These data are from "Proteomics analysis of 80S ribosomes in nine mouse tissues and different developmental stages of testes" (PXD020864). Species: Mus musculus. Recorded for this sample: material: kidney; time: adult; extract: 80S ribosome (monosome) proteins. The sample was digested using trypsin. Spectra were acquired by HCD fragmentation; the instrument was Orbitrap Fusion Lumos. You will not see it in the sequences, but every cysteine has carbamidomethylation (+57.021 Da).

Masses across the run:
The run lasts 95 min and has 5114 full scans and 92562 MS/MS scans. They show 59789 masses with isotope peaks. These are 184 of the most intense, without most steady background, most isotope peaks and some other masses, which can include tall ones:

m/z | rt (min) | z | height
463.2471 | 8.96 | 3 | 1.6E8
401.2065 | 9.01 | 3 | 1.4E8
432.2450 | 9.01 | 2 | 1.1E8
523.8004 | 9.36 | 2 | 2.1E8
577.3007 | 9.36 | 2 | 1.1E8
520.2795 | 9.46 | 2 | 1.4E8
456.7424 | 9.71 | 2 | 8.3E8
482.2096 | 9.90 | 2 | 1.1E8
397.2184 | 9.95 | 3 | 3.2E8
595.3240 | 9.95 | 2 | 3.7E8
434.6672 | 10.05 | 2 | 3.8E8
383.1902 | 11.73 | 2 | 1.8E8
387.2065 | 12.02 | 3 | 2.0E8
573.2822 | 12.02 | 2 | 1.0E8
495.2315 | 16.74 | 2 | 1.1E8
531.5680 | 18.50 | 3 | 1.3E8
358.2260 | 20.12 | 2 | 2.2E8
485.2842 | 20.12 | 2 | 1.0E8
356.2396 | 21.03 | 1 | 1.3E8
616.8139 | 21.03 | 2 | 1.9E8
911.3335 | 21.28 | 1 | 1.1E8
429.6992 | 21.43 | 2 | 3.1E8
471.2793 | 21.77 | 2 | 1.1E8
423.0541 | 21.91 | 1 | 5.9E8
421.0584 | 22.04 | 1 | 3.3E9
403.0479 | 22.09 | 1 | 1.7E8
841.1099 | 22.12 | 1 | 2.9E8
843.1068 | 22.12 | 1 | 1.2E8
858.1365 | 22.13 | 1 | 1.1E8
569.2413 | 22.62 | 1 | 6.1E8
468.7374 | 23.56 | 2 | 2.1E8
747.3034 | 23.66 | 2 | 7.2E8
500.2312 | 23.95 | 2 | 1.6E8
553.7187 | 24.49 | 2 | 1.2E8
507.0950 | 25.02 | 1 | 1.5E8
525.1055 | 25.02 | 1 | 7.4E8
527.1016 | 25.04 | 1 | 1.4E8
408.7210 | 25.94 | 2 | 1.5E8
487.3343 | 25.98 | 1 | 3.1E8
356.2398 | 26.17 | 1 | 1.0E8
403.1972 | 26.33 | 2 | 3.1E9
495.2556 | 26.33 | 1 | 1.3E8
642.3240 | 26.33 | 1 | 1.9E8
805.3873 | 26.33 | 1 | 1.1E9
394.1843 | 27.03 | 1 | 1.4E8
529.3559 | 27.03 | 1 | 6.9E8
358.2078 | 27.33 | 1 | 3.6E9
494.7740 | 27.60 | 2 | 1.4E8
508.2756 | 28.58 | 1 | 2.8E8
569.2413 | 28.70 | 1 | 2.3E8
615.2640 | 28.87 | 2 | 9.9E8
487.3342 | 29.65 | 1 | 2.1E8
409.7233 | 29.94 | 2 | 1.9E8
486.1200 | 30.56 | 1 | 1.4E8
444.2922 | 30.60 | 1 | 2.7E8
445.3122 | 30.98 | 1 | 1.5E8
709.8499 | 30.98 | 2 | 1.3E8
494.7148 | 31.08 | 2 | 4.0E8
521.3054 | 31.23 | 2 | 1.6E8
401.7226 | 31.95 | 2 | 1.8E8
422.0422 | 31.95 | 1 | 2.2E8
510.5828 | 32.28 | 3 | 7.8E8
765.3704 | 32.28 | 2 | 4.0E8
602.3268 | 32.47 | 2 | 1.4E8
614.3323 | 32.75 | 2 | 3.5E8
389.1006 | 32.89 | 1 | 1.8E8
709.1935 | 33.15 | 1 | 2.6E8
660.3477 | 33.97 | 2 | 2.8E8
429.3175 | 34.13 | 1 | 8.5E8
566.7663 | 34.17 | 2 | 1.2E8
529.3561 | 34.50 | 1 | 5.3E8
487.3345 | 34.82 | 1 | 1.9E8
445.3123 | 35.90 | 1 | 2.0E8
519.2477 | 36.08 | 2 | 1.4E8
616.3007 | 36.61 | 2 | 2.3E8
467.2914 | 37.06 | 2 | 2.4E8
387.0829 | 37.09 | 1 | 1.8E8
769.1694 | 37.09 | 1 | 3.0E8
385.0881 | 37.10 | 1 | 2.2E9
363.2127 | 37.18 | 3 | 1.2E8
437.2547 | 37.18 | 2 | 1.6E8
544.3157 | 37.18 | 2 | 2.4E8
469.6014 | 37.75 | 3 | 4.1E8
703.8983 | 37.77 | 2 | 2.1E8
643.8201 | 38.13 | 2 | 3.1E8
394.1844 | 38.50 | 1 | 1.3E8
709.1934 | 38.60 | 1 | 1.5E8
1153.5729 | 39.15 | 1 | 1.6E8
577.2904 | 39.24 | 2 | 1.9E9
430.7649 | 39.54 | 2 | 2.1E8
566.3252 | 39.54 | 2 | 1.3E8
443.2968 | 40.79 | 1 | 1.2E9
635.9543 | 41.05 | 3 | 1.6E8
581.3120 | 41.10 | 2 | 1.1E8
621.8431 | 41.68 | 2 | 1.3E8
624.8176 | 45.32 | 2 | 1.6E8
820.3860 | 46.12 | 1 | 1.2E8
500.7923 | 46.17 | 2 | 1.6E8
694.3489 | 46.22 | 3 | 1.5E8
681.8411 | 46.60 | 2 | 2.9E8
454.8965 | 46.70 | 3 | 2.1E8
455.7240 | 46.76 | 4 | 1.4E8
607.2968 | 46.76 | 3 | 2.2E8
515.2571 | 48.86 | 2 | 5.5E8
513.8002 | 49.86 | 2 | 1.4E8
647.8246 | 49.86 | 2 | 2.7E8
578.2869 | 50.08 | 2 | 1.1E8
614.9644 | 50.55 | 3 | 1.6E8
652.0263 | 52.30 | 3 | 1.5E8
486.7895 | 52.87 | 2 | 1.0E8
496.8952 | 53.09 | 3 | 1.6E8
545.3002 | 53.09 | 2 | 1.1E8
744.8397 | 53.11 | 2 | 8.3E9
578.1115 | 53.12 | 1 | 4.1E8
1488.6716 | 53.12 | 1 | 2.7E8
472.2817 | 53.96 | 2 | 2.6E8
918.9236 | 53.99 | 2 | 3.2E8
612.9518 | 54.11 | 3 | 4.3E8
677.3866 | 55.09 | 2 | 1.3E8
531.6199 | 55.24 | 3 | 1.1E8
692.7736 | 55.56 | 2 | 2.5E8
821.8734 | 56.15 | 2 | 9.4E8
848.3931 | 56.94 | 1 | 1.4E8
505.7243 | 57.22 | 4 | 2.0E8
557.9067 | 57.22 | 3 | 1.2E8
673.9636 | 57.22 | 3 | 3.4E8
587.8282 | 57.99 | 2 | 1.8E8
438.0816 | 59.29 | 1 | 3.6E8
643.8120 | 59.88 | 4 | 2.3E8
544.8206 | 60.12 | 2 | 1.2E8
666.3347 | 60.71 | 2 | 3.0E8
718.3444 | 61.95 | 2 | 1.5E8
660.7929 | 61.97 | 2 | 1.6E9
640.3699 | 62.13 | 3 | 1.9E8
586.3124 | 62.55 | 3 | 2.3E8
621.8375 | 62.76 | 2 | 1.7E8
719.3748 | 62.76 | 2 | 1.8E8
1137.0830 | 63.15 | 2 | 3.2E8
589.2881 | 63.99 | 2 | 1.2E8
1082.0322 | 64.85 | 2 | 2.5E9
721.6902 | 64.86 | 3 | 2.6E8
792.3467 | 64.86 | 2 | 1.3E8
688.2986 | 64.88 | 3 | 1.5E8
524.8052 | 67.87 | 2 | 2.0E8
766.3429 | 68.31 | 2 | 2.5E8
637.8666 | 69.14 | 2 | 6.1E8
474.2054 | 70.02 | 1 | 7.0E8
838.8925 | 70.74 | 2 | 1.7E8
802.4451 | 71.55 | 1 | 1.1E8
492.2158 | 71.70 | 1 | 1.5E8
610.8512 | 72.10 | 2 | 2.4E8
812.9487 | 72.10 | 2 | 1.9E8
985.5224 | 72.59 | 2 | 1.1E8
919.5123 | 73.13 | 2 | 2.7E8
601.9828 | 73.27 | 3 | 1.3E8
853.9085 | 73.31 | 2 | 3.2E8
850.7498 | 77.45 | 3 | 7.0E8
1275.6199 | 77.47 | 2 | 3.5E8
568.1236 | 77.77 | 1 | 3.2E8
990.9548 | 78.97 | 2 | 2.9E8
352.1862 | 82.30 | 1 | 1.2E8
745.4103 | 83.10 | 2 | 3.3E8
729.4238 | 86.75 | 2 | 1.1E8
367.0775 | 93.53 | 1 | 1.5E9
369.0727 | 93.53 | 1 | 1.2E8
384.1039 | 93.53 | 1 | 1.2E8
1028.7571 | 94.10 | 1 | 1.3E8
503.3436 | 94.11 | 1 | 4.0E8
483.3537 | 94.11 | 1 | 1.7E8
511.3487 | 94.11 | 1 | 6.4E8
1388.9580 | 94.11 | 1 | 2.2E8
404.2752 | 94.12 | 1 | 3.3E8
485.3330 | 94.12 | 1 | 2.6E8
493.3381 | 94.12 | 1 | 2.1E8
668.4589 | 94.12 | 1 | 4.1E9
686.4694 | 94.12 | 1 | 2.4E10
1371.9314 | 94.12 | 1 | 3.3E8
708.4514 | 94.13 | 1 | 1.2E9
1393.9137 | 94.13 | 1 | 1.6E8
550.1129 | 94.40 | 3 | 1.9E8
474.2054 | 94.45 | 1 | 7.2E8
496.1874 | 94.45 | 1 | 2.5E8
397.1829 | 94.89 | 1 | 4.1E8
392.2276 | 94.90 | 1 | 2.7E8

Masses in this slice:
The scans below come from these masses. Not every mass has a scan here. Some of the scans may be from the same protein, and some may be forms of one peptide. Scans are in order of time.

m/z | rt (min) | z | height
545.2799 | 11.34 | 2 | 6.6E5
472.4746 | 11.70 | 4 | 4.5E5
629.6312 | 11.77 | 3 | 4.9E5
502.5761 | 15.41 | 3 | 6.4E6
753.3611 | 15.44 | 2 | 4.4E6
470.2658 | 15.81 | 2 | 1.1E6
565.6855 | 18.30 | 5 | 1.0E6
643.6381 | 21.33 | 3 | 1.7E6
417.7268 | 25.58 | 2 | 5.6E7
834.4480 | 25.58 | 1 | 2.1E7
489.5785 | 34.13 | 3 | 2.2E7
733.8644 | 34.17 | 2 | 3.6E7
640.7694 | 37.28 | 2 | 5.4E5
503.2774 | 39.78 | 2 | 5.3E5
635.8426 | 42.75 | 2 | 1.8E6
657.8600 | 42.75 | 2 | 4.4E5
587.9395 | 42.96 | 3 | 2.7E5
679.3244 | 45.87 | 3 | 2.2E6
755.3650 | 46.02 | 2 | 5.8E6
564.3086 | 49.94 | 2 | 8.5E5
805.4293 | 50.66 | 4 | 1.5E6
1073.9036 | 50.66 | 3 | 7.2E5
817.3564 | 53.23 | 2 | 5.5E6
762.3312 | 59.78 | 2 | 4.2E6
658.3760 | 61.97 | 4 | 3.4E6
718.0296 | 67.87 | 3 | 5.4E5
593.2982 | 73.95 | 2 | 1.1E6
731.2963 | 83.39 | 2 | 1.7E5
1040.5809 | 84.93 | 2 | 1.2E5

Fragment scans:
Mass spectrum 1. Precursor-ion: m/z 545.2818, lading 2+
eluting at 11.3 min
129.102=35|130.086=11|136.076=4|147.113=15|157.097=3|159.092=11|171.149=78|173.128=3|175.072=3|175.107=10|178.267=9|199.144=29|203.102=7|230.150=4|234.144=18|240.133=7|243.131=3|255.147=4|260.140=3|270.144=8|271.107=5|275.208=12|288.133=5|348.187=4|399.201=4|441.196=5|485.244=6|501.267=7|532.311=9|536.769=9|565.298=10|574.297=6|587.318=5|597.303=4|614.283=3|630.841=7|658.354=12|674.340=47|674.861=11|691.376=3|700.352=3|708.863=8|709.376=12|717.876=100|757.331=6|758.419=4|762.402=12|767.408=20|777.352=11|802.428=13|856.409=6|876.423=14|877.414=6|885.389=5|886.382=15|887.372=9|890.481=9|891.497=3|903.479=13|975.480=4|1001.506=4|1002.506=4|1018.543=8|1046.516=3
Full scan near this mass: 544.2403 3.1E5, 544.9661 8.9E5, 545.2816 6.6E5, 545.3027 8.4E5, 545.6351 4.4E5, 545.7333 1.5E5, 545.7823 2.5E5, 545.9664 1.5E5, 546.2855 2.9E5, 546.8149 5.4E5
Best candidate: WTKPVEDSK (0.99)
Peak labels: 129.10 = y1-H2O | 130.09 = y1-NH3 | 147.11 = y1 | 159.09 = imm(W) | 234.14 = y2 | 260.14 = a2 | 288.13 = b2 | 399.20 = b3-NH3 | 441.20 = int(PVED) | 536.77 = p-NH3++ | 674.34 = y6 | 802.43 = y7 | 856.41 = b7 | 903.48 = y8
Likely interfering peptide: KSATAQAVVYEHGSGK (3+), giving 348.19 = y4 | 485.24 = y5 | 587.32 = b6 | 614.28 = y6 | 658.35 = b7 | 777.35 = y7 | 876.42 = y8

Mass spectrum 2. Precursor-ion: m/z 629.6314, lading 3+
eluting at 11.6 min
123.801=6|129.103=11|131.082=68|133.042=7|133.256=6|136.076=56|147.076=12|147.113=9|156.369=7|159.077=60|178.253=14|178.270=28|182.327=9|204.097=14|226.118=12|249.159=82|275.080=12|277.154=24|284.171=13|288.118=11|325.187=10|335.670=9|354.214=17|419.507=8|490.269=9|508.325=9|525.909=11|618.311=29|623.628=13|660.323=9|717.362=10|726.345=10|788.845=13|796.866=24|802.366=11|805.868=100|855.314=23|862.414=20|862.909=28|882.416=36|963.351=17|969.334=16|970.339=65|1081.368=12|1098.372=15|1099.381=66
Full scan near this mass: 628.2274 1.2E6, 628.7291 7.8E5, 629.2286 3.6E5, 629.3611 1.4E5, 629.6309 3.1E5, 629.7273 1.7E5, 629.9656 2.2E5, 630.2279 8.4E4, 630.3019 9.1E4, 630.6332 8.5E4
Best candidate: YLCNTPQKPN(+0.98)DRDHK (0.90)
Peak labels: 129.10 = y1-H2O | 133.04 = imm(C(cam)) | 136.08 = imm(Y) | 147.11 = y1 | 226.12 = int(PQ) | 249.16 = a2 | 275.08 = int(CN) | 277.15 = b2 | 284.17 = y2 | 335.67 = y5++ | 354.21 = int(PQK) | 618.31 = y10++ | 623.63 = p-H2O+++ | 660.32 = y11-NH3++ | 796.87 = y13-H2O++ | 802.37 = b13++ | 805.87 = y13++ | 862.41 = y14++ | 862.91 = y14++ M+1 | 882.42 = y7

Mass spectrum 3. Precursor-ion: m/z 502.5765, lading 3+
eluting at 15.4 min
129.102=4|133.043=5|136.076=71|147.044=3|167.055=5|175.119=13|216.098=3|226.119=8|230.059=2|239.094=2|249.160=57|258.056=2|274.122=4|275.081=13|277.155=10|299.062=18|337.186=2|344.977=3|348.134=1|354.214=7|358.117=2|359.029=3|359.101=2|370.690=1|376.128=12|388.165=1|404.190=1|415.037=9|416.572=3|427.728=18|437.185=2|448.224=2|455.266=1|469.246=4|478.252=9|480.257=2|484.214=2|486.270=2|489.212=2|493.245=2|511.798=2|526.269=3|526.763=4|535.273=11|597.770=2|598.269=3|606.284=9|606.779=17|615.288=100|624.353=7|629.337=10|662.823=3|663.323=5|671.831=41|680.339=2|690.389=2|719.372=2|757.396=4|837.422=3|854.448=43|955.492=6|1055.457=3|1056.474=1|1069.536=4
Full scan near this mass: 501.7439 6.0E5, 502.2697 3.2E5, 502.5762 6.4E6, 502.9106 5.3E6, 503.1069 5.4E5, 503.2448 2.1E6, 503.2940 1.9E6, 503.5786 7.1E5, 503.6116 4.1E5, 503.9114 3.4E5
Compared with scan 2, the neutral mass is about 381.16 Da lighter. The peaks in common include that scan's b2. Shifted by that mass, divided by the ion's charge: that scan's y10++ to 427.73 (y7++ here), y13++ to 615.29 (y10++ here), y14++ to 671.83 (y11++ here).
Best candidate: YLCNTPQKPNDR (0.99)
Peak labels: 133.04 = imm(C(cam)) | 136.08 = imm(Y) | 175.12 = y1 | 216.10 = int(NT) | 226.12 = int(PQ) | 249.16 = a2 | 274.12 = int(LC) | 275.08 = int(CN) | 277.16 = b2 | 354.21 = int(PQK) | 358.12 = int(CNT-H2O) | 370.69 = y6-NH3++ | 376.13 = int(CNT) | 388.17 = int(LCN) | 404.19 = y3 | 427.73 = y7++ | 437.19 = b3 | 448.22 = y11+++ | 469.25 = y8-H2O++ | 478.25 = y8++ | 484.21 = y4-NH3 | 489.21 = int(LCNT) | 526.27 = y9-H2O++ | 526.76 = y9-NH3++ | 535.27 = y9++ | 606.28 = y10-H2O++ | 606.78 = y10-NH3++ | 615.29 = y10++ | 629.34 = y5 | 662.82 = y11-H2O++ | 663.32 = y11-NH3++ | 671.83 = y11++ | 680.34 = int(PQKPND) | 757.40 = y6 | 837.42 = y7-NH3 | 854.45 = y7 | 955.49 = y8 | 1069.54 = y9

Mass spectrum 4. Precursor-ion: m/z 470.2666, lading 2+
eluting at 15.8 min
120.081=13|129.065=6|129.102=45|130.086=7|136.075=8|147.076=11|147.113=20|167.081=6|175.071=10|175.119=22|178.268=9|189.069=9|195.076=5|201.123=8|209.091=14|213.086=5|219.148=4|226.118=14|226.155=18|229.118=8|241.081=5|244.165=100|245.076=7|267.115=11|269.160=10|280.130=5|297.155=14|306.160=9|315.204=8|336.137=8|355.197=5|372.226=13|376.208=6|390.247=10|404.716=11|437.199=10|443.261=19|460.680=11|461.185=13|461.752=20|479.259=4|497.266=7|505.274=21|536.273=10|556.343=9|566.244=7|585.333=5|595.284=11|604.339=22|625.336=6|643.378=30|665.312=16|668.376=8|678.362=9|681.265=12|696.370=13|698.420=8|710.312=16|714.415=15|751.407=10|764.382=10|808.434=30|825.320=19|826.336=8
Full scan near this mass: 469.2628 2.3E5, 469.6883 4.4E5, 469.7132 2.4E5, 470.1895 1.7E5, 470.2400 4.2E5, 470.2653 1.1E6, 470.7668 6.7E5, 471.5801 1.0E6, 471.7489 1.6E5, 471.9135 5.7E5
Best candidate: QPDIKNPK (0.85)
Peak labels: 129.10 = y1-H2O | 130.09 = y1-NH3 | 147.11 = y1 | 209.09 = b2-NH3 | 226.12 = b2 | 226.16 = y2-H2O | 244.17 = y2 | 437.20 = b4-NH3 | 461.75 = p-NH3++ | 668.38 = a6 | 678.36 = b6-H2O | 696.37 = b6 | 714.42 = y6
Likely interfering peptide: MGFVDSKR (2+), giving 175.12 = y1 | 189.07 = b2 | 336.14 = b3 | 390.25 = y3 | 505.27 = y4 | 604.34 = y5 | 751.41 = y6 | 808.43 = y7

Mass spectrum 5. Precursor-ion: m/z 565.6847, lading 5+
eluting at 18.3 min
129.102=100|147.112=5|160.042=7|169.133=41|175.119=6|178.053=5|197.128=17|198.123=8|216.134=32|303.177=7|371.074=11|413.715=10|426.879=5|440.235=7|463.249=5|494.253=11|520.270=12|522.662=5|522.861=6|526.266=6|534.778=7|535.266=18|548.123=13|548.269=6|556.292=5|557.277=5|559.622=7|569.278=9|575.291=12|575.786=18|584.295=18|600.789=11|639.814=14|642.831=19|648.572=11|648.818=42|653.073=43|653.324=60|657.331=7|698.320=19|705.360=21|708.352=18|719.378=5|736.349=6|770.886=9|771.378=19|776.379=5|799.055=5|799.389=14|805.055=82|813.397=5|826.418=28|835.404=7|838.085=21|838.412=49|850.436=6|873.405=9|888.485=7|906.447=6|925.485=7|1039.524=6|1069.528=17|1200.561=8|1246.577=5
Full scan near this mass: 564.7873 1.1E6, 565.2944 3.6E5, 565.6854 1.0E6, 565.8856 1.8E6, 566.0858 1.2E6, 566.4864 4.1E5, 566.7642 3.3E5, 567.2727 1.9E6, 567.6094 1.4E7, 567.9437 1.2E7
Best candidate: SKPVTSRPQSSEMLEQNVKEEHQR (0.99)
Peak labels: 169.13 = int(PV-CO) | 175.12 = y1 | 197.13 = int(PV) | 198.12 = b2-H2O | 216.13 = b2 | 303.18 = y2 | 413.72 = y6++ | 440.24 = y3 | 463.25 = y7++ | 520.27 = y8++ | 522.66 = y22^5 | 522.86 = y22^5 M+1 | 557.28 = y13+++ | 569.28 = y4 | 575.29 = y9-H2O++ | 575.79 = y9-NH3++ | 584.30 = y9++ | 639.81 = y10-H2O++ | 642.83 = b12++ | 648.82 = y10++ | 698.32 = y5 | 705.36 = y11++ | 708.35 = b13++ | 770.89 = y12++ | 771.38 = y19+++ | 805.06 = y20+++ | 826.42 = y6 | 835.40 = y13++ | 838.09 = y21+++ | 838.41 = y21+++ M+1 | 925.49 = y7 | 1039.52 = y8

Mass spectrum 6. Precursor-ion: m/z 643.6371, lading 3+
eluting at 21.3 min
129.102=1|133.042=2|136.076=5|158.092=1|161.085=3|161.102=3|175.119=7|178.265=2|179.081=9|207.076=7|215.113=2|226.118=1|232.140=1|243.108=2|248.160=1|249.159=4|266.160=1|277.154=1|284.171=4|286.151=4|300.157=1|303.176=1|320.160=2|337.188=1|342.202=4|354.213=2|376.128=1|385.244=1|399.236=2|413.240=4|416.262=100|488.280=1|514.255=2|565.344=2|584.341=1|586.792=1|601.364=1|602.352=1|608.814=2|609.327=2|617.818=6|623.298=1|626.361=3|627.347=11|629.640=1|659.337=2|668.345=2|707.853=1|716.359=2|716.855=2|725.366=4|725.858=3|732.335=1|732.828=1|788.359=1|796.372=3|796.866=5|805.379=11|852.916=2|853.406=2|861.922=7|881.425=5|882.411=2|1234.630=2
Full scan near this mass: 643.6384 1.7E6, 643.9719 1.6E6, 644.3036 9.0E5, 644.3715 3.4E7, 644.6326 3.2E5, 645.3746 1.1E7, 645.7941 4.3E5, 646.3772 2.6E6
Best candidate: (+43.01)-YLCNTPQKPNDRDHK (0.85)
Peak labels: 129.10 = y1-H2O | 133.04 = imm(C(cam)) | 136.08 = imm(Y) | 179.08 = a1 | 207.08 = b1 | 266.16 = y2-H2O | 284.17 = y2 | 320.16 = b2 | 354.21 = int(PQK) | 376.13 = int(CNT) | 608.81 = y10-H2O++ | 617.82 = y10++ | 659.34 = y11-H2O++ | 668.35 = y11++ | 716.36 = y12-H2O++ | 716.86 = y12-NH3++ | 725.37 = y12++ | 796.37 = y13-H2O++ | 796.87 = y13-NH3++ | 805.38 = y13++ | 852.92 = y14-H2O++ | 853.41 = y14-NH3++ | 861.92 = y14++ | 881.43 = y7 | 1234.63 = y10

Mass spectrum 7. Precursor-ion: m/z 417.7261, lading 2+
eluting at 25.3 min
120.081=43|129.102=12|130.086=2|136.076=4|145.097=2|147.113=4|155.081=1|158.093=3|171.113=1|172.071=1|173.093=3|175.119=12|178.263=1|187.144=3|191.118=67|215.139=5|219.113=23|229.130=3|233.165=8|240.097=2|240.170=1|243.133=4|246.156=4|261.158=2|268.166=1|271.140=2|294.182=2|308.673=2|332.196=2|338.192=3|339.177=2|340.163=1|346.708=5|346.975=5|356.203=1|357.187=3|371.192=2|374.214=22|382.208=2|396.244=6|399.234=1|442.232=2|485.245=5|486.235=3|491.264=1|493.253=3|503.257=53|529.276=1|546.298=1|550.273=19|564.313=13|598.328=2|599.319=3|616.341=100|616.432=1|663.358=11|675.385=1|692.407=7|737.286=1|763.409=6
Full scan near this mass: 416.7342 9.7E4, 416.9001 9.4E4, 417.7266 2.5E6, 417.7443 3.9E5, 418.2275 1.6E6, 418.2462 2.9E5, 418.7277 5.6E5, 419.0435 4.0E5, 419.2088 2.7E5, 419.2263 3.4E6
Best candidate: AFLEQAR (0.99)
Peak labels: 120.08 = imm(F) | 158.09 = y1-NH3 | 175.12 = y1 | 191.12 = a2 | 215.14 = int(LE-CO) | 219.11 = b2 | 229.13 = y2-NH3 | 233.17 = int(FL-CO) | 243.13 = int(LE) | 246.16 = y2 | 261.16 = int(FL) | 308.67 = y5++ | 332.20 = b3 | 356.20 = y3-H2O | 357.19 = y3-NH3 | 371.19 = int(LEQ) | 374.21 = y3 | 382.21 = y6++ | 442.23 = int(LEQA) | 485.25 = y4-H2O | 486.24 = y4-NH3 | 503.26 = y4 | 598.33 = y5-H2O | 599.32 = y5-NH3 | 616.34 = y5 | 763.41 = y6

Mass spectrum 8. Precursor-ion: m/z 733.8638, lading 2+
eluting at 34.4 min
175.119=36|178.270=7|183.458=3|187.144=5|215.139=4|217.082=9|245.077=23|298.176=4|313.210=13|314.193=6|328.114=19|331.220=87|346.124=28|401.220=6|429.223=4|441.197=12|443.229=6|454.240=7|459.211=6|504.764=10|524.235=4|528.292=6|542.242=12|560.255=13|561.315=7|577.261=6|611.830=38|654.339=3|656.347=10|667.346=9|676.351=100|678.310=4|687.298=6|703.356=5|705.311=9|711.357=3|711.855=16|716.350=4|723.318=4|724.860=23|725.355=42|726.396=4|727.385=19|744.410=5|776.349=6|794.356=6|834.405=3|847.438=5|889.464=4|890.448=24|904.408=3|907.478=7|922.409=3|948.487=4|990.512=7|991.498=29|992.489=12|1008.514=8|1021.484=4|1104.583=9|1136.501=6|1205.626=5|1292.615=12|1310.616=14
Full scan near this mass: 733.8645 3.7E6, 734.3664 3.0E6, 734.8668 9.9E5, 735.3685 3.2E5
Best candidate: DETLTYAQVDRR (0.99)
Peak labels: 175.12 = y1 | 187.14 = int(TL-CO) | 215.14 = int(TL) | 217.08 = a2 | 245.08 = b2 | 313.21 = y2-H2O | 314.19 = y2-NH3 | 328.11 = b3-H2O | 331.22 = y2 | 346.12 = b3 | 429.22 = y3-NH3 | 441.20 = b4-H2O | 454.24 = y7++ | 459.21 = b4 | 504.76 = y8++ | 528.29 = y4-NH3 | 542.24 = b5-H2O | 560.26 = b5 | 611.83 = y10++ | 656.35 = y5-NH3 | 667.35 = y11-H2O++ | 676.35 = y11++ | 705.31 = b6-H2O | 723.32 = b6 | 724.86 = p-H2O++ | 725.36 = p-NH3++ | 726.40 = y6-H2O | 727.39 = y6-NH3 | 744.41 = y6 | 776.35 = b7-H2O | 794.36 = b7 | 889.46 = y7-H2O | 890.45 = y7-NH3 | 904.41 = b8-H2O | 907.48 = y7 | 922.41 = b8 | 990.51 = y8-H2O | 991.50 = y8-NH3 | 1008.51 = y8 | 1021.48 = b9 | 1104.58 = y9-NH3 | 1136.50 = b10 | 1205.63 = y10-NH3 | 1292.62 = b11

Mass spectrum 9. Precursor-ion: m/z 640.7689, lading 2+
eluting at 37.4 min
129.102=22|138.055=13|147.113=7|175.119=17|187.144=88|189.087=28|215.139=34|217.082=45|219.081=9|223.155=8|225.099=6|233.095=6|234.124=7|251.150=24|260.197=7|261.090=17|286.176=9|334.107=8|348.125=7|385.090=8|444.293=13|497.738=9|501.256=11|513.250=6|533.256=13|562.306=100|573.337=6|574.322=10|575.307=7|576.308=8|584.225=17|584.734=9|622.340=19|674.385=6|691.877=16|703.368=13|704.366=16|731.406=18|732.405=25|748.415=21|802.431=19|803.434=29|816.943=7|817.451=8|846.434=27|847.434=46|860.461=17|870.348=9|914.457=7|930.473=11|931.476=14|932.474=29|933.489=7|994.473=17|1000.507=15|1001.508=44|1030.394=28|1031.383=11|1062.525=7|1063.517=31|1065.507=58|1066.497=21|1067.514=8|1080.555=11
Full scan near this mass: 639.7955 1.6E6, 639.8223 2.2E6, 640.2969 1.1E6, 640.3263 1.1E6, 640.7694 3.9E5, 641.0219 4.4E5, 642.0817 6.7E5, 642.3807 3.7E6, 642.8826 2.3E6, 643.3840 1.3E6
Best candidate: LHCFQCCGAK (0.70)
Peak labels: 129.10 = y1-H2O | 147.11 = y1 | 223.16 = a2 | 251.15 = b2 | 584.23 = y9++ | 870.35 = y7 | 1030.39 = y8

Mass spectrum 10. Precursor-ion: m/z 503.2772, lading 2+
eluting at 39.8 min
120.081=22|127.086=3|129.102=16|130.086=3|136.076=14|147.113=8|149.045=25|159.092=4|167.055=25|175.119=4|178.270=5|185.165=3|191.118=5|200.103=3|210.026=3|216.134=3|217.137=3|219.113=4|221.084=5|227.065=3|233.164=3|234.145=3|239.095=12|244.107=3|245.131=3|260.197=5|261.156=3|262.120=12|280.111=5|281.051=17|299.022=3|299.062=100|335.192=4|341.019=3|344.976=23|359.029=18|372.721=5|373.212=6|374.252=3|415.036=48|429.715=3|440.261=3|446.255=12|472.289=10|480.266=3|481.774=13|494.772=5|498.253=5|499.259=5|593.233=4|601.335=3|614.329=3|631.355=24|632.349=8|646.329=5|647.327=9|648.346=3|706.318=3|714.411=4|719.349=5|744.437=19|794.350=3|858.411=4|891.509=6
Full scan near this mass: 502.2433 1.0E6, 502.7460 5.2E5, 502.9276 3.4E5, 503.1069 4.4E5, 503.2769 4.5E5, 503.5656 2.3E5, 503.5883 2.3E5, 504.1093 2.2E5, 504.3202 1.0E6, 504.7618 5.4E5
Best candidate: (+43.01)-AFLEQARK (0.85)
Peak labels: 120.08 = imm(F) | 129.10 = y1-H2O | 130.09 = y1-NH3 | 147.11 = y1 | 244.11 = b2-H2O | 262.12 = b2 | 372.72 = y6++ | 374.25 = y3 | 446.26 = y7++ | 494.77 = p-NH3++ | 614.33 = y5-NH3 | 631.36 = y5 | 744.44 = y6 | 891.51 = y7

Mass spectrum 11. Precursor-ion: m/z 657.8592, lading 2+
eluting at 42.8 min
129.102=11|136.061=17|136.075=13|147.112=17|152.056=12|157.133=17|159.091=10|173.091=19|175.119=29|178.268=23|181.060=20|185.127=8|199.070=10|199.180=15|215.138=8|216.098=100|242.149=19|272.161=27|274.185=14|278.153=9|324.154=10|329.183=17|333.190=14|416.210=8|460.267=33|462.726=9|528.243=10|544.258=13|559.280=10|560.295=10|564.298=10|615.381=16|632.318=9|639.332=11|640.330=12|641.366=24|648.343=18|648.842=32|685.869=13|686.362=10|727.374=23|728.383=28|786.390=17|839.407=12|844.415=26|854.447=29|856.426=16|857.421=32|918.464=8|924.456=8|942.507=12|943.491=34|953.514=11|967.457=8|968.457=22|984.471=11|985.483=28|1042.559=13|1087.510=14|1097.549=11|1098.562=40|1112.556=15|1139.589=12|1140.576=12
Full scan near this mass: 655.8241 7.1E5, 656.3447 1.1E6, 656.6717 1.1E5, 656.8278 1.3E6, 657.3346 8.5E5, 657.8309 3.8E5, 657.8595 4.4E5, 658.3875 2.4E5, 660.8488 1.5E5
Best candidate: ALGNGLRGDVWR via the M+1 peak (0.99)
Peak labels: 157.13 = a2 | 159.09 = imm(W) | 175.12 = y1 | 185.13 = b2 | 242.15 = b3 | 333.19 = b7-NH3++ | 460.27 = y3 | 632.32 = y5 | 648.84 = p-NH3++ | 854.45 = b9 | 953.51 = b10 | 1112.56 = y10-NH3 | 1139.59 = b11

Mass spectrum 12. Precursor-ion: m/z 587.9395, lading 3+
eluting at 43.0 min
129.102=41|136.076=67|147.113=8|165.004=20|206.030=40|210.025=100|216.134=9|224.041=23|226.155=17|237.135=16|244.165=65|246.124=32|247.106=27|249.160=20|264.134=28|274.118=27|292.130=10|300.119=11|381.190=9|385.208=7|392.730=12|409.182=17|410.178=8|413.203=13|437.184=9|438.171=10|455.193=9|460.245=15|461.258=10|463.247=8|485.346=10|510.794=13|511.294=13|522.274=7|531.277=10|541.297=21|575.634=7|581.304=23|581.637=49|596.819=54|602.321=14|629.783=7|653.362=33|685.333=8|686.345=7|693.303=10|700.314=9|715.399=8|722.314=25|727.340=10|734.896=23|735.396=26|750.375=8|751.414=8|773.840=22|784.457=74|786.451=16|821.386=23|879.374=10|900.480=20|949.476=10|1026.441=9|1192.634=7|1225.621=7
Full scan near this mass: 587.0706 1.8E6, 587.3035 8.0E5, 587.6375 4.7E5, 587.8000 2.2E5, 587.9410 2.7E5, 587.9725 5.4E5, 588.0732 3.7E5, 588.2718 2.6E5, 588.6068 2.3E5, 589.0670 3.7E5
Best candidate: SKFSASQFWDDCRK (0.90)
Peak labels: 129.10 = y1-H2O | 147.11 = y1 | 216.13 = b2 | 463.25 = y3 | 693.30 = y5 | 700.31 = y11++ | 773.84 = y12++ | 879.37 = y6 | 1026.44 = y7

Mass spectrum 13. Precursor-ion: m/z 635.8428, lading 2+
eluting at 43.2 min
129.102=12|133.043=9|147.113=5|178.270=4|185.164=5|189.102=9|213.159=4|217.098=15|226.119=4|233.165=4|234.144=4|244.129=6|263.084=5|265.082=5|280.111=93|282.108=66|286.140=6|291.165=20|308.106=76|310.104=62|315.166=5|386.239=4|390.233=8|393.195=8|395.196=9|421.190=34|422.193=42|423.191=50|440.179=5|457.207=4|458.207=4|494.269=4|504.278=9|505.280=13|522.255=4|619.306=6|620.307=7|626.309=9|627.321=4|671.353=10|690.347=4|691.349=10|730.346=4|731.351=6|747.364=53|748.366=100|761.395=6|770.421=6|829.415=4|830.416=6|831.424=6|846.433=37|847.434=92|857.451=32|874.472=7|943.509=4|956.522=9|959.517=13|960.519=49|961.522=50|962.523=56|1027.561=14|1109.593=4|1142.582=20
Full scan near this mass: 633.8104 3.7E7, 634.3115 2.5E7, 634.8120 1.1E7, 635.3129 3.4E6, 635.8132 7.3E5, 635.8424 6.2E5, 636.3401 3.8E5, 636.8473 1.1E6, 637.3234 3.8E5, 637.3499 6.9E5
Best candidate: KDAVSVFYVSR (0.90)
Peak labels: 226.12 = b2-H2O | 244.13 = b2 | 315.17 = b3 | 671.35 = y5 | 770.42 = y6 | 857.45 = y7 | 956.52 = y8 | 1027.56 = y9 | 1142.58 = y10

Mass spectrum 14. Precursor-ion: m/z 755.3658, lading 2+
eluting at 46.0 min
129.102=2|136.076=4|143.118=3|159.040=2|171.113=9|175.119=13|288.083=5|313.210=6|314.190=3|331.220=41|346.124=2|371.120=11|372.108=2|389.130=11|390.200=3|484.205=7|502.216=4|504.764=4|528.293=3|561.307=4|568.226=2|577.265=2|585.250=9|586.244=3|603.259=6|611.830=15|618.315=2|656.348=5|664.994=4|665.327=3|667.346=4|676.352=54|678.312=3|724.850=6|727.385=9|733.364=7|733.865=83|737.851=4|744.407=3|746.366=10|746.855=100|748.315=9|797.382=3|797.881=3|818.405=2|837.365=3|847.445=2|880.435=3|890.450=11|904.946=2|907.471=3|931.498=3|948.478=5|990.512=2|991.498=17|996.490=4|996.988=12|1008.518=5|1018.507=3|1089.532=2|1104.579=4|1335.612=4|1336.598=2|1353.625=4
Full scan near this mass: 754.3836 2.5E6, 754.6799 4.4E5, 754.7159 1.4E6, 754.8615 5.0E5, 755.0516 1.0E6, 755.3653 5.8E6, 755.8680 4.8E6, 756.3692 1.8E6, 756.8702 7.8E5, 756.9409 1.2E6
Against scan 8, the neutral mass is about 43.00 Da heavier. Shared peaks include that scan's y1, y2, y6, y7, y8, y8++, y10++ and y11++. Moved by the same mass: that scan's b2 to 288.08, b3 to 389.13, b4 to 502.22, b5 to 603.26, b7 to 837.37.
Best candidate: (+43.01)-DETLTYAQVDRR (0.90)
Peak labels: 136.08 = imm(Y) | 159.04 = b1 | 175.12 = y1 | 288.08 = b2 | 313.21 = y2-H2O | 314.19 = y2-NH3 | 331.22 = y2 | 371.12 = b3-H2O | 389.13 = b3 | 484.21 = b4-H2O | 502.22 = b4 | 504.76 = y8++ | 528.29 = y4-NH3 | 561.31 = y9++ | 585.25 = b5-H2O | 603.26 = b5 | 611.83 = y10++ | 656.35 = y5-NH3 | 667.35 = y11-H2O++ | 676.35 = y11++ | 727.39 = y6-NH3 | 744.41 = y6 | 746.37 = p-H2O++ | 746.86 = p-NH3++ | 748.32 = b6-H2O | 837.37 = b7 | 890.45 = y7-NH3 | 907.47 = y7 | 990.51 = y8-H2O | 991.50 = y8-NH3 | 1008.52 = y8 | 1104.58 = y9-NH3 | 1335.61 = b11

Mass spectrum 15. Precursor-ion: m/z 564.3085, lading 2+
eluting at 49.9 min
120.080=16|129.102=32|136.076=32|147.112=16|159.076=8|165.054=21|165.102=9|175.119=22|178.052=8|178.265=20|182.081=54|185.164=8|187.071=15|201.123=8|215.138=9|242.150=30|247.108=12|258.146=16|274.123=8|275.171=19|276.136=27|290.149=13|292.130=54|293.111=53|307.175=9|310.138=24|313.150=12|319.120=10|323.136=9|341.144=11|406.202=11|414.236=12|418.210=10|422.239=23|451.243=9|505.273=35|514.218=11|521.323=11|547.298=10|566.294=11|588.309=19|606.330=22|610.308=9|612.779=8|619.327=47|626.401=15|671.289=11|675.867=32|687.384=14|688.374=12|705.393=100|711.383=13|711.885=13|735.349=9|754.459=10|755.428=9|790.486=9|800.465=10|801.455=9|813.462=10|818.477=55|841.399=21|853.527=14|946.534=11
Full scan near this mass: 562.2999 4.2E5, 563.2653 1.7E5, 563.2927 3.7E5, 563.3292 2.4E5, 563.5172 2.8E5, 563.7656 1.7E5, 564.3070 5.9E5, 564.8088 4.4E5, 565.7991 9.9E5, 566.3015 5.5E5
Best candidate: KYNVTVIQY (0.99)
Peak labels: 136.08 = imm(Y) | 182.08 = y1 | 292.13 = y2-H2O | 293.11 = y2-NH3 | 310.14 = y2 | 406.20 = b3 | 414.24 = int(NVTV) | 505.27 = b4 | 588.31 = b5-H2O | 606.33 = b5 | 687.38 = b6-H2O | 688.37 = b6-NH3 | 705.39 = b6 | 790.49 = a7 | 800.47 = b7-H2O | 801.46 = b7-NH3 | 818.48 = b7 | 946.53 = b8

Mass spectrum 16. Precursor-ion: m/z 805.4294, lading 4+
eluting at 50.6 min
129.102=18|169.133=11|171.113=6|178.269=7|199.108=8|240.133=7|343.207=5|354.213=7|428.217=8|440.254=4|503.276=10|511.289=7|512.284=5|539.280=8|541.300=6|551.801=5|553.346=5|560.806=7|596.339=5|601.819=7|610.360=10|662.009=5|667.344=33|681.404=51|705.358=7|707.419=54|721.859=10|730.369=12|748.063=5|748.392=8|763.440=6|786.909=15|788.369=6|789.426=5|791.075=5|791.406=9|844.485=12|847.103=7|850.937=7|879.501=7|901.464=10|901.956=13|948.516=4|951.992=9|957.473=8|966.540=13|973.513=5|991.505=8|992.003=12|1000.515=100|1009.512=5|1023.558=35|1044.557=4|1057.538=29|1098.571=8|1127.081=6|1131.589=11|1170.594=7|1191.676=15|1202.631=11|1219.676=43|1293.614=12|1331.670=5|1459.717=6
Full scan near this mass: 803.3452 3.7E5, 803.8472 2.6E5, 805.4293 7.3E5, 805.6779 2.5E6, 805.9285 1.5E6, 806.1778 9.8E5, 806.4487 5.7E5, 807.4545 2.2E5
Best candidate: VRVPTQPTSGPVPTTQIQEASAEHPPAVAPR (0.99)
Peak labels: 171.11 = int(AV) | 199.11 = int(PT) | 343.21 = y3 | 354.21 = y7++ | 440.25 = b8++ | 503.28 = b10-H2O++ | 512.28 = b10++ | 539.28 = int(PTSGPV) | 541.30 = int(PTTQI) | 551.80 = b11-H2O++ | 553.35 = b5 | 560.81 = b11++ | 601.82 = y12++ | 610.36 = y6 | 667.34 = y19+++ | 681.40 = b6 | 707.42 = y7 | 721.86 = y14-NH3++ | 730.37 = y14++ | 786.91 = y15++ | 844.49 = y8 | 850.94 = y16++ | 879.50 = b8 | 901.46 = y17++ | 948.52 = b9-H2O | 951.99 = y18++ | 966.54 = b9 | 973.51 = y9 | 991.51 = y19-H2O++ | 992.00 = y19-NH3++ | 1000.52 = y19++ | 1023.56 = b10 | 1044.56 = y10 | 1098.57 = y21++ | 1127.08 = y22++ | 1131.59 = y11 | 1170.59 = y23++ | 1191.68 = a12 | 1202.63 = y12 | 1219.68 = b12 | 1331.67 = y13 | 1459.72 = y14

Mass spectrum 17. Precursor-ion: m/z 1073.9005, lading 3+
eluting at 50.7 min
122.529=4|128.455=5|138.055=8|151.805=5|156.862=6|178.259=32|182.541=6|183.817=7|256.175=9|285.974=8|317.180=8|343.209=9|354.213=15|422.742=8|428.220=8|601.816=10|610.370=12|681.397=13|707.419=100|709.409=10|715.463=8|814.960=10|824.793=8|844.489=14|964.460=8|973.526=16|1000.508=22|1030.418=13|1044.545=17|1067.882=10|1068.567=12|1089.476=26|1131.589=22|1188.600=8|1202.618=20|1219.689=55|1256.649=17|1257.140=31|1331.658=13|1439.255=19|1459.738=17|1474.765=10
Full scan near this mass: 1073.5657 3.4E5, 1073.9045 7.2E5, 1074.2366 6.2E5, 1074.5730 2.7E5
Best candidate: VRVPTQPTSGPVPTTQIQEASAEHPPAVAPR via the M+1 peak (0.90)
Peak labels: 256.18 = b2 | 343.21 = y3 | 354.21 = y7++ | 422.74 = y8++ | 601.82 = y12++ | 610.37 = y6 | 681.40 = b6 | 707.42 = y7 | 844.49 = y8 | 973.53 = y9 | 1000.51 = y19++ | 1044.55 = y10 | 1067.88 = p-NH3+++ | 1131.59 = y11 | 1202.62 = y12 | 1219.69 = b12 | 1256.65 = b24++ | 1257.14 = b24++ M+1 | 1331.66 = y13 | 1459.74 = y14

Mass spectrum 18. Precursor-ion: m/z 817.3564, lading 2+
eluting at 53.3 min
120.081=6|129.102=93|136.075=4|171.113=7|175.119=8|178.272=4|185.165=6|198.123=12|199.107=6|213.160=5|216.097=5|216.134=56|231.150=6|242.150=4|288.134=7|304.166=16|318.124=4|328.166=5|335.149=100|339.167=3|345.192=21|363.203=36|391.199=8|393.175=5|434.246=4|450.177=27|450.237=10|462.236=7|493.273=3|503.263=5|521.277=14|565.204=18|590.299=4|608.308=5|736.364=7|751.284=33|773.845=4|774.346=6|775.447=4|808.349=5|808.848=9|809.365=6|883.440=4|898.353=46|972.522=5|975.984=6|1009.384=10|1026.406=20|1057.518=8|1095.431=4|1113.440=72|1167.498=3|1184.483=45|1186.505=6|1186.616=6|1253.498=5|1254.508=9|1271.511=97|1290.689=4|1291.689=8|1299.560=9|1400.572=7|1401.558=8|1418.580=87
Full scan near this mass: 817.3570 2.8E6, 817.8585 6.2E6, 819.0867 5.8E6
Against scan 12, the neutral mass is about 128.10 Da lighter. Recurring here: scan 12's b2. Shifted by that mass: that scan's y3 to 335.15 (y2 here), y5 to 565.20 (y4 here), y6 to 751.28 (y5 here), y7 to 898.35 (y6 here).
Best candidate: SKFSASQFWDDCR (0.99)
Peak labels: 120.08 = imm(F) | 175.12 = y1 | 198.12 = b2-H2O | 199.11 = b2-NH3 | 216.10 = int(SQ) | 216.13 = b2 | 318.12 = y2-NH3 | 335.15 = y2 | 345.19 = b3-H2O | 363.20 = b3 | 393.18 = int(FSAS) | 450.18 = y3 | 450.24 = b4 | 503.26 = b5-H2O | 521.28 = b5 | 565.20 = y4 | 590.30 = b6-H2O | 608.31 = b6 | 736.36 = b7 | 751.28 = y5 | 773.85 = y12++ | 774.35 = y12++ M+1 | 808.35 = p-H2O++ | 808.85 = p-NH3++ | 883.44 = b8 | 898.35 = y6 | 1009.38 = y7-NH3 | 1026.41 = y7 | 1095.43 = y8-H2O | 1113.44 = y8 | 1167.50 = b10-NH3 | 1184.48 = y9 | 1253.50 = y10-H2O | 1271.51 = y10 | 1299.56 = b11 | 1400.57 = y11-H2O | 1401.56 = y11-NH3 | 1418.58 = y11

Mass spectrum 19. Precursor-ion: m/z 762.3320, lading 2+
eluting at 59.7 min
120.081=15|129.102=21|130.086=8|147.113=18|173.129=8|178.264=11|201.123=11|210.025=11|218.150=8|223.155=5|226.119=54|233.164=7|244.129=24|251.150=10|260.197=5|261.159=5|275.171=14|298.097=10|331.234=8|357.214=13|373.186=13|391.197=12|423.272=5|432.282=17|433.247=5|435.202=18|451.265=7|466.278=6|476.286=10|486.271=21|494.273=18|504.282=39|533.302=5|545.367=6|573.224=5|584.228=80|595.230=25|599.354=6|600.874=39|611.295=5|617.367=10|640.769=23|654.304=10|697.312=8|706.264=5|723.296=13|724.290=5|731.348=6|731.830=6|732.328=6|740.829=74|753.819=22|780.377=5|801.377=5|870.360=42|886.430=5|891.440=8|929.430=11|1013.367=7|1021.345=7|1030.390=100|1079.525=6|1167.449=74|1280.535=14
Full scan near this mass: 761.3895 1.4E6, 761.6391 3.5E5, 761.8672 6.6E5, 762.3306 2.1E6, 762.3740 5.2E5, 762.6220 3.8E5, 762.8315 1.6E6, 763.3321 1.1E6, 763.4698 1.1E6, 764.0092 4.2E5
Best candidate: (+43.01)-SLLHCFQCCGAK (0.90)
Peak labels: 120.08 = imm(F) | 129.10 = y1-H2O | 130.09 = y1-NH3 | 147.11 = y1 | 201.12 = y2-NH3 | 218.15 = y2 | 223.16 = int(LH-CO) | 226.12 = b2-H2O | 244.13 = b2 | 251.15 = int(LH) | 275.17 = y3 | 298.10 = int(HC) | 357.21 = b3 | 435.20 = y4 | 466.28 = a4 | 494.27 = b4 | 573.22 = int(HCFQ) | 584.23 = y9++ | 595.23 = y5 | 640.77 = y10++ | 654.30 = b5 | 697.31 = y11++ | 706.26 = y6-NH3 | 723.30 = y6 | 753.82 = p-NH3++ | 801.38 = b6 | 870.36 = y7 | 929.43 = b7 | 1013.37 = y8-NH3 | 1030.39 = y8 | 1167.45 = y9 | 1280.54 = y10

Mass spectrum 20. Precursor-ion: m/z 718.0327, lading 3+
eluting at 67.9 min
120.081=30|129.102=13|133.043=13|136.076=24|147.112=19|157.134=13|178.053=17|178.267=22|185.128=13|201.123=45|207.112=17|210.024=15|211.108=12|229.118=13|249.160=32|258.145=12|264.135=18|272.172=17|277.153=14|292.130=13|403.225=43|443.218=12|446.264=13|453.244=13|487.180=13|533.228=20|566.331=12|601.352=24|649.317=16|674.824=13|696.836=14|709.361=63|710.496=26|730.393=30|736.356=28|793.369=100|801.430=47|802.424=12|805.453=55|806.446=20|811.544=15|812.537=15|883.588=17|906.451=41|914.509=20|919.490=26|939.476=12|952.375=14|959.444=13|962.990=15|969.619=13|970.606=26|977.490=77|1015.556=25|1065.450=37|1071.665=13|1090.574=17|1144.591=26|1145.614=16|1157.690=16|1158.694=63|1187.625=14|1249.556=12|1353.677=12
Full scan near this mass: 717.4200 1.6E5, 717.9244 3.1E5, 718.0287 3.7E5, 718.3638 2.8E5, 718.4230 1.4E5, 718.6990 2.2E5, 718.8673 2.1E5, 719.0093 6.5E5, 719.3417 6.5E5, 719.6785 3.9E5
Best candidate: EVDVEKVSAFENPYVDAIK (0.90)
Peak labels: 120.08 = imm(F) | 129.10 = y1-H2O | 136.08 = imm(Y) | 147.11 = y1 | 201.12 = a2 | 211.11 = b2-H2O | 229.12 = b2 | 258.15 = int(VSA) | 403.23 = y7++ | 443.22 = b4 | 446.26 = y4 | 805.45 = y7 | 919.49 = y8 | 939.48 = b9-H2O | 1353.68 = y12
Likely interfering peptide: LYSTSATPLVLLR (2+), giving 277.15 = b2 | 710.50 = y6 | 811.54 = y7 | 969.62 = y9 | 1157.69 = y11

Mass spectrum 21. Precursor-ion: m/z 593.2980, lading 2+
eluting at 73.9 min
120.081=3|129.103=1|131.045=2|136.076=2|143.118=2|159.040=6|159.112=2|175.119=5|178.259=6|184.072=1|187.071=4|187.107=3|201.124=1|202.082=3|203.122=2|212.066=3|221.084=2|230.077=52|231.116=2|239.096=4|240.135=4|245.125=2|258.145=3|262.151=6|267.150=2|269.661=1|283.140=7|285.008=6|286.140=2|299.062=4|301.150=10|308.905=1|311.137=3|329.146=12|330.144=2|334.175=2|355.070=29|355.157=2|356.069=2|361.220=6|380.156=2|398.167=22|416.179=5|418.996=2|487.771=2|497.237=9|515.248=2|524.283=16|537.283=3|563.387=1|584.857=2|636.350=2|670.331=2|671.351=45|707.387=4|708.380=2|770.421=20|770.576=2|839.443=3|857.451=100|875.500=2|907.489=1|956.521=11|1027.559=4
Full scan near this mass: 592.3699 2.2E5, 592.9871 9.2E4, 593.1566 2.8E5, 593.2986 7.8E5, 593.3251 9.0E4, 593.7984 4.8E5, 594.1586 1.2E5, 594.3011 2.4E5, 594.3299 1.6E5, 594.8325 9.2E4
Relative to scan 13, this peptide measures about 85.09 Da lighter. Shared peaks include scan 13's y5, y6, y7, y8 and y9. Moved by the same mass: scan 13's b2 to 159.04 (b1 here), b3 to 230.08 (b2 here).
Best candidate: (+43.01)-DAVSVFYVSR (0.85)
Peak labels: 120.08 = imm(F) | 131.05 = a1 | 136.08 = imm(Y) | 159.04 = b1 | 159.11 = int(VS-CO) | 175.12 = y1 | 187.11 = int(VS) | 202.08 = a2 | 212.07 = b2-H2O | 230.08 = b2 | 240.14 = int(AVS-H2O) | 245.13 = y2-NH3 | 258.15 = int(AVS) | 262.15 = y2 | 301.15 = a3 | 311.14 = b3-H2O | 329.15 = b3 | 334.18 = int(SVF) | 361.22 = y3 | 398.17 = b4-H2O | 416.18 = b4 | 497.24 = b5-H2O | 515.25 = b5 | 524.28 = y4 | 671.35 = y5 | 770.42 = y6 | 839.44 = y7-H2O | 857.45 = y7 | 956.52 = y8 | 1027.56 = y9

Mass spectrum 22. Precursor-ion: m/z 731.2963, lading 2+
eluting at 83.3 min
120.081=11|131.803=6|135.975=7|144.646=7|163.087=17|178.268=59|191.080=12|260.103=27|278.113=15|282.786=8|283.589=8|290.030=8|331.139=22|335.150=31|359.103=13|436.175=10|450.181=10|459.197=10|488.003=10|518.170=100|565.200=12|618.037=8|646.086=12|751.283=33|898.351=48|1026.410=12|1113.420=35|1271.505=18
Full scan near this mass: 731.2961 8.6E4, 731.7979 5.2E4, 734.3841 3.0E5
Relative to scan 18, the neutral mass is about 172.12 Da lighter. Shared peaks include scan 18's y2, y3, y4, y5, y6, y7, y8 and y10. Shifted by that mass: scan 18's b3 to 191.08 (b1 here), b4 to 278.11 (b2 here).
Best candidate: (+43.01)-FSASQFWDDCR (0.85)
Peak labels: 120.08 = imm(F) | 163.09 = a1 | 191.08 = b1 | 260.10 = b2-H2O | 278.11 = b2 | 331.14 = b3-H2O | 335.15 = y2 | 436.18 = b4 | 450.18 = y3 | 565.20 = y4 | 751.28 = y5 | 898.35 = y6 | 1026.41 = y7 | 1113.42 = y8 | 1271.51 = y10

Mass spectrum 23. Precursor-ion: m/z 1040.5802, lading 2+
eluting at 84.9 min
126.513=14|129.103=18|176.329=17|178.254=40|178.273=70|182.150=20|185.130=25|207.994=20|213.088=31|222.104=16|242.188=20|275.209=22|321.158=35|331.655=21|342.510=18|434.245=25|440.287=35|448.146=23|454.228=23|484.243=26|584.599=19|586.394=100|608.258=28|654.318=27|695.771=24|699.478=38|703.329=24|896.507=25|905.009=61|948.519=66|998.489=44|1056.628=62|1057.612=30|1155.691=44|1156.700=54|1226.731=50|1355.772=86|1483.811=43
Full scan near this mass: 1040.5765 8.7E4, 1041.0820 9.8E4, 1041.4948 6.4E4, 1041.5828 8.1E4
Best candidate: LASPDLQEAVEEVLPTLKK (0.99)
Peak labels: 129.10 = y1-H2O | 185.13 = b2 | 213.09 = int(PD) | 242.19 = int(LK) | 275.21 = y2 | 440.29 = int(PTLK) | 454.23 = int(PDLQ) | 484.24 = b5 | 586.39 = y5 | 699.48 = y6 | 896.51 = y16-NH3++ | 905.01 = y16++ | 948.52 = y17++ | 1056.63 = y9 | 1155.69 = y10 | 1156.70 = y10 M+1 | 1226.73 = y11 | 1355.77 = y12 | 1483.81 = y13

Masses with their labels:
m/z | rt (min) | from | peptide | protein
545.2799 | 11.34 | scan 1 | WTKPVEDSK | Ndufv3
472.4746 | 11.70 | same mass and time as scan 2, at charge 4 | YLCNTPQKPN(+0.98)DRDHK | Slc27a2
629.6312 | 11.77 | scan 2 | YLCNTPQKPN(+0.98)DRDHK | Slc27a2
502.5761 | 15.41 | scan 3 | YLCNTPQKPNDR | Slc27a2
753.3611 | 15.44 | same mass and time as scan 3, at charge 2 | YLCNTPQKPNDR | Slc27a2
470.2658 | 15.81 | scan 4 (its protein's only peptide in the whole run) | QPDIKNPK | Flrt3 (rests on one peptide)
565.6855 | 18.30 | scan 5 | SKPVTSRPQSSEMLEQNVKEEHQR | Ndufv3
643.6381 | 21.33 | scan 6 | (+43.01)-YLCNTPQKPNDRDHK | Slc27a2
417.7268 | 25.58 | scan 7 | AFLEQAR | Slc27a2
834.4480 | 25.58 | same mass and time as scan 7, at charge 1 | AFLEQAR | Slc27a2
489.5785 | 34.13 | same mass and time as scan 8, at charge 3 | DETLTYAQVDRR | Slc27a2
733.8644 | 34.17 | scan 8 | DETLTYAQVDRR | Slc27a2
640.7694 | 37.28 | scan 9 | LHCFQCCGAK (uncertain) | Slc27a2, if the peptide is right
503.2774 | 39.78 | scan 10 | (+43.01)-AFLEQARK | Slc27a2
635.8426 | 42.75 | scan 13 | KDAVSVFYVSR | Slc27a2
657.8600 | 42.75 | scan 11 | ALGNGLRGDVWR via the M+1 peak | Slc27a2
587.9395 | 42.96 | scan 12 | SKFSASQFWDDCRK | Slc27a2
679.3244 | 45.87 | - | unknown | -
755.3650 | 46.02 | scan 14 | (+43.01)-DETLTYAQVDRR | Slc27a2
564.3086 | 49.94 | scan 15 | KYNVTVIQY | Slc27a2
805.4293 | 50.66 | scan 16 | VRVPTQPTSGPVPTTQIQEASAEHPPAVAPR | Ndufv3
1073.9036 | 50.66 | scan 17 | VRVPTQPTSGPVPTTQIQEASAEHPPAVAPR via the M+1 peak | Ndufv3
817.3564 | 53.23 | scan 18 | SKFSASQFWDDCR | Slc27a2
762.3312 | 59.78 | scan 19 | (+43.01)-SLLHCFQCCGAK | Slc27a2
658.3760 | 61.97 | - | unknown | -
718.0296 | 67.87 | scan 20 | EVDVEKVSAFENPYVDAIK | Gnaq
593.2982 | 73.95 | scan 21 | (+43.01)-DAVSVFYVSR | Slc27a2
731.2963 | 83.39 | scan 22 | (+43.01)-FSASQFWDDCR | Slc27a2
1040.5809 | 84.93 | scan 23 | LASPDLQEAVEEVLPTLKK | Slc27a2

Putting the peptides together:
- Scans 1, 5, 16 and 17: 3 peptides of NADH:ubiquinone oxidoreductase core subunit V3 (Ndufv3, Q3U422). These scans cover residues 232-240, 244-267 and 295-325 of its 468 residues.
- Scans 2, 3, 6, 7, 8, 10, 11, 12, 13, 14, 15, 18, 19, 21, 22 and 23: 14 peptides of Long-chain fatty acid transport protein 2 (Slc27a2, O35488). These scans cover residues 58-65, 76-87, 142-153, 156-184, 290-311, 318-332 and 336-347 of its 620 residues. Scan 9 may belong here too.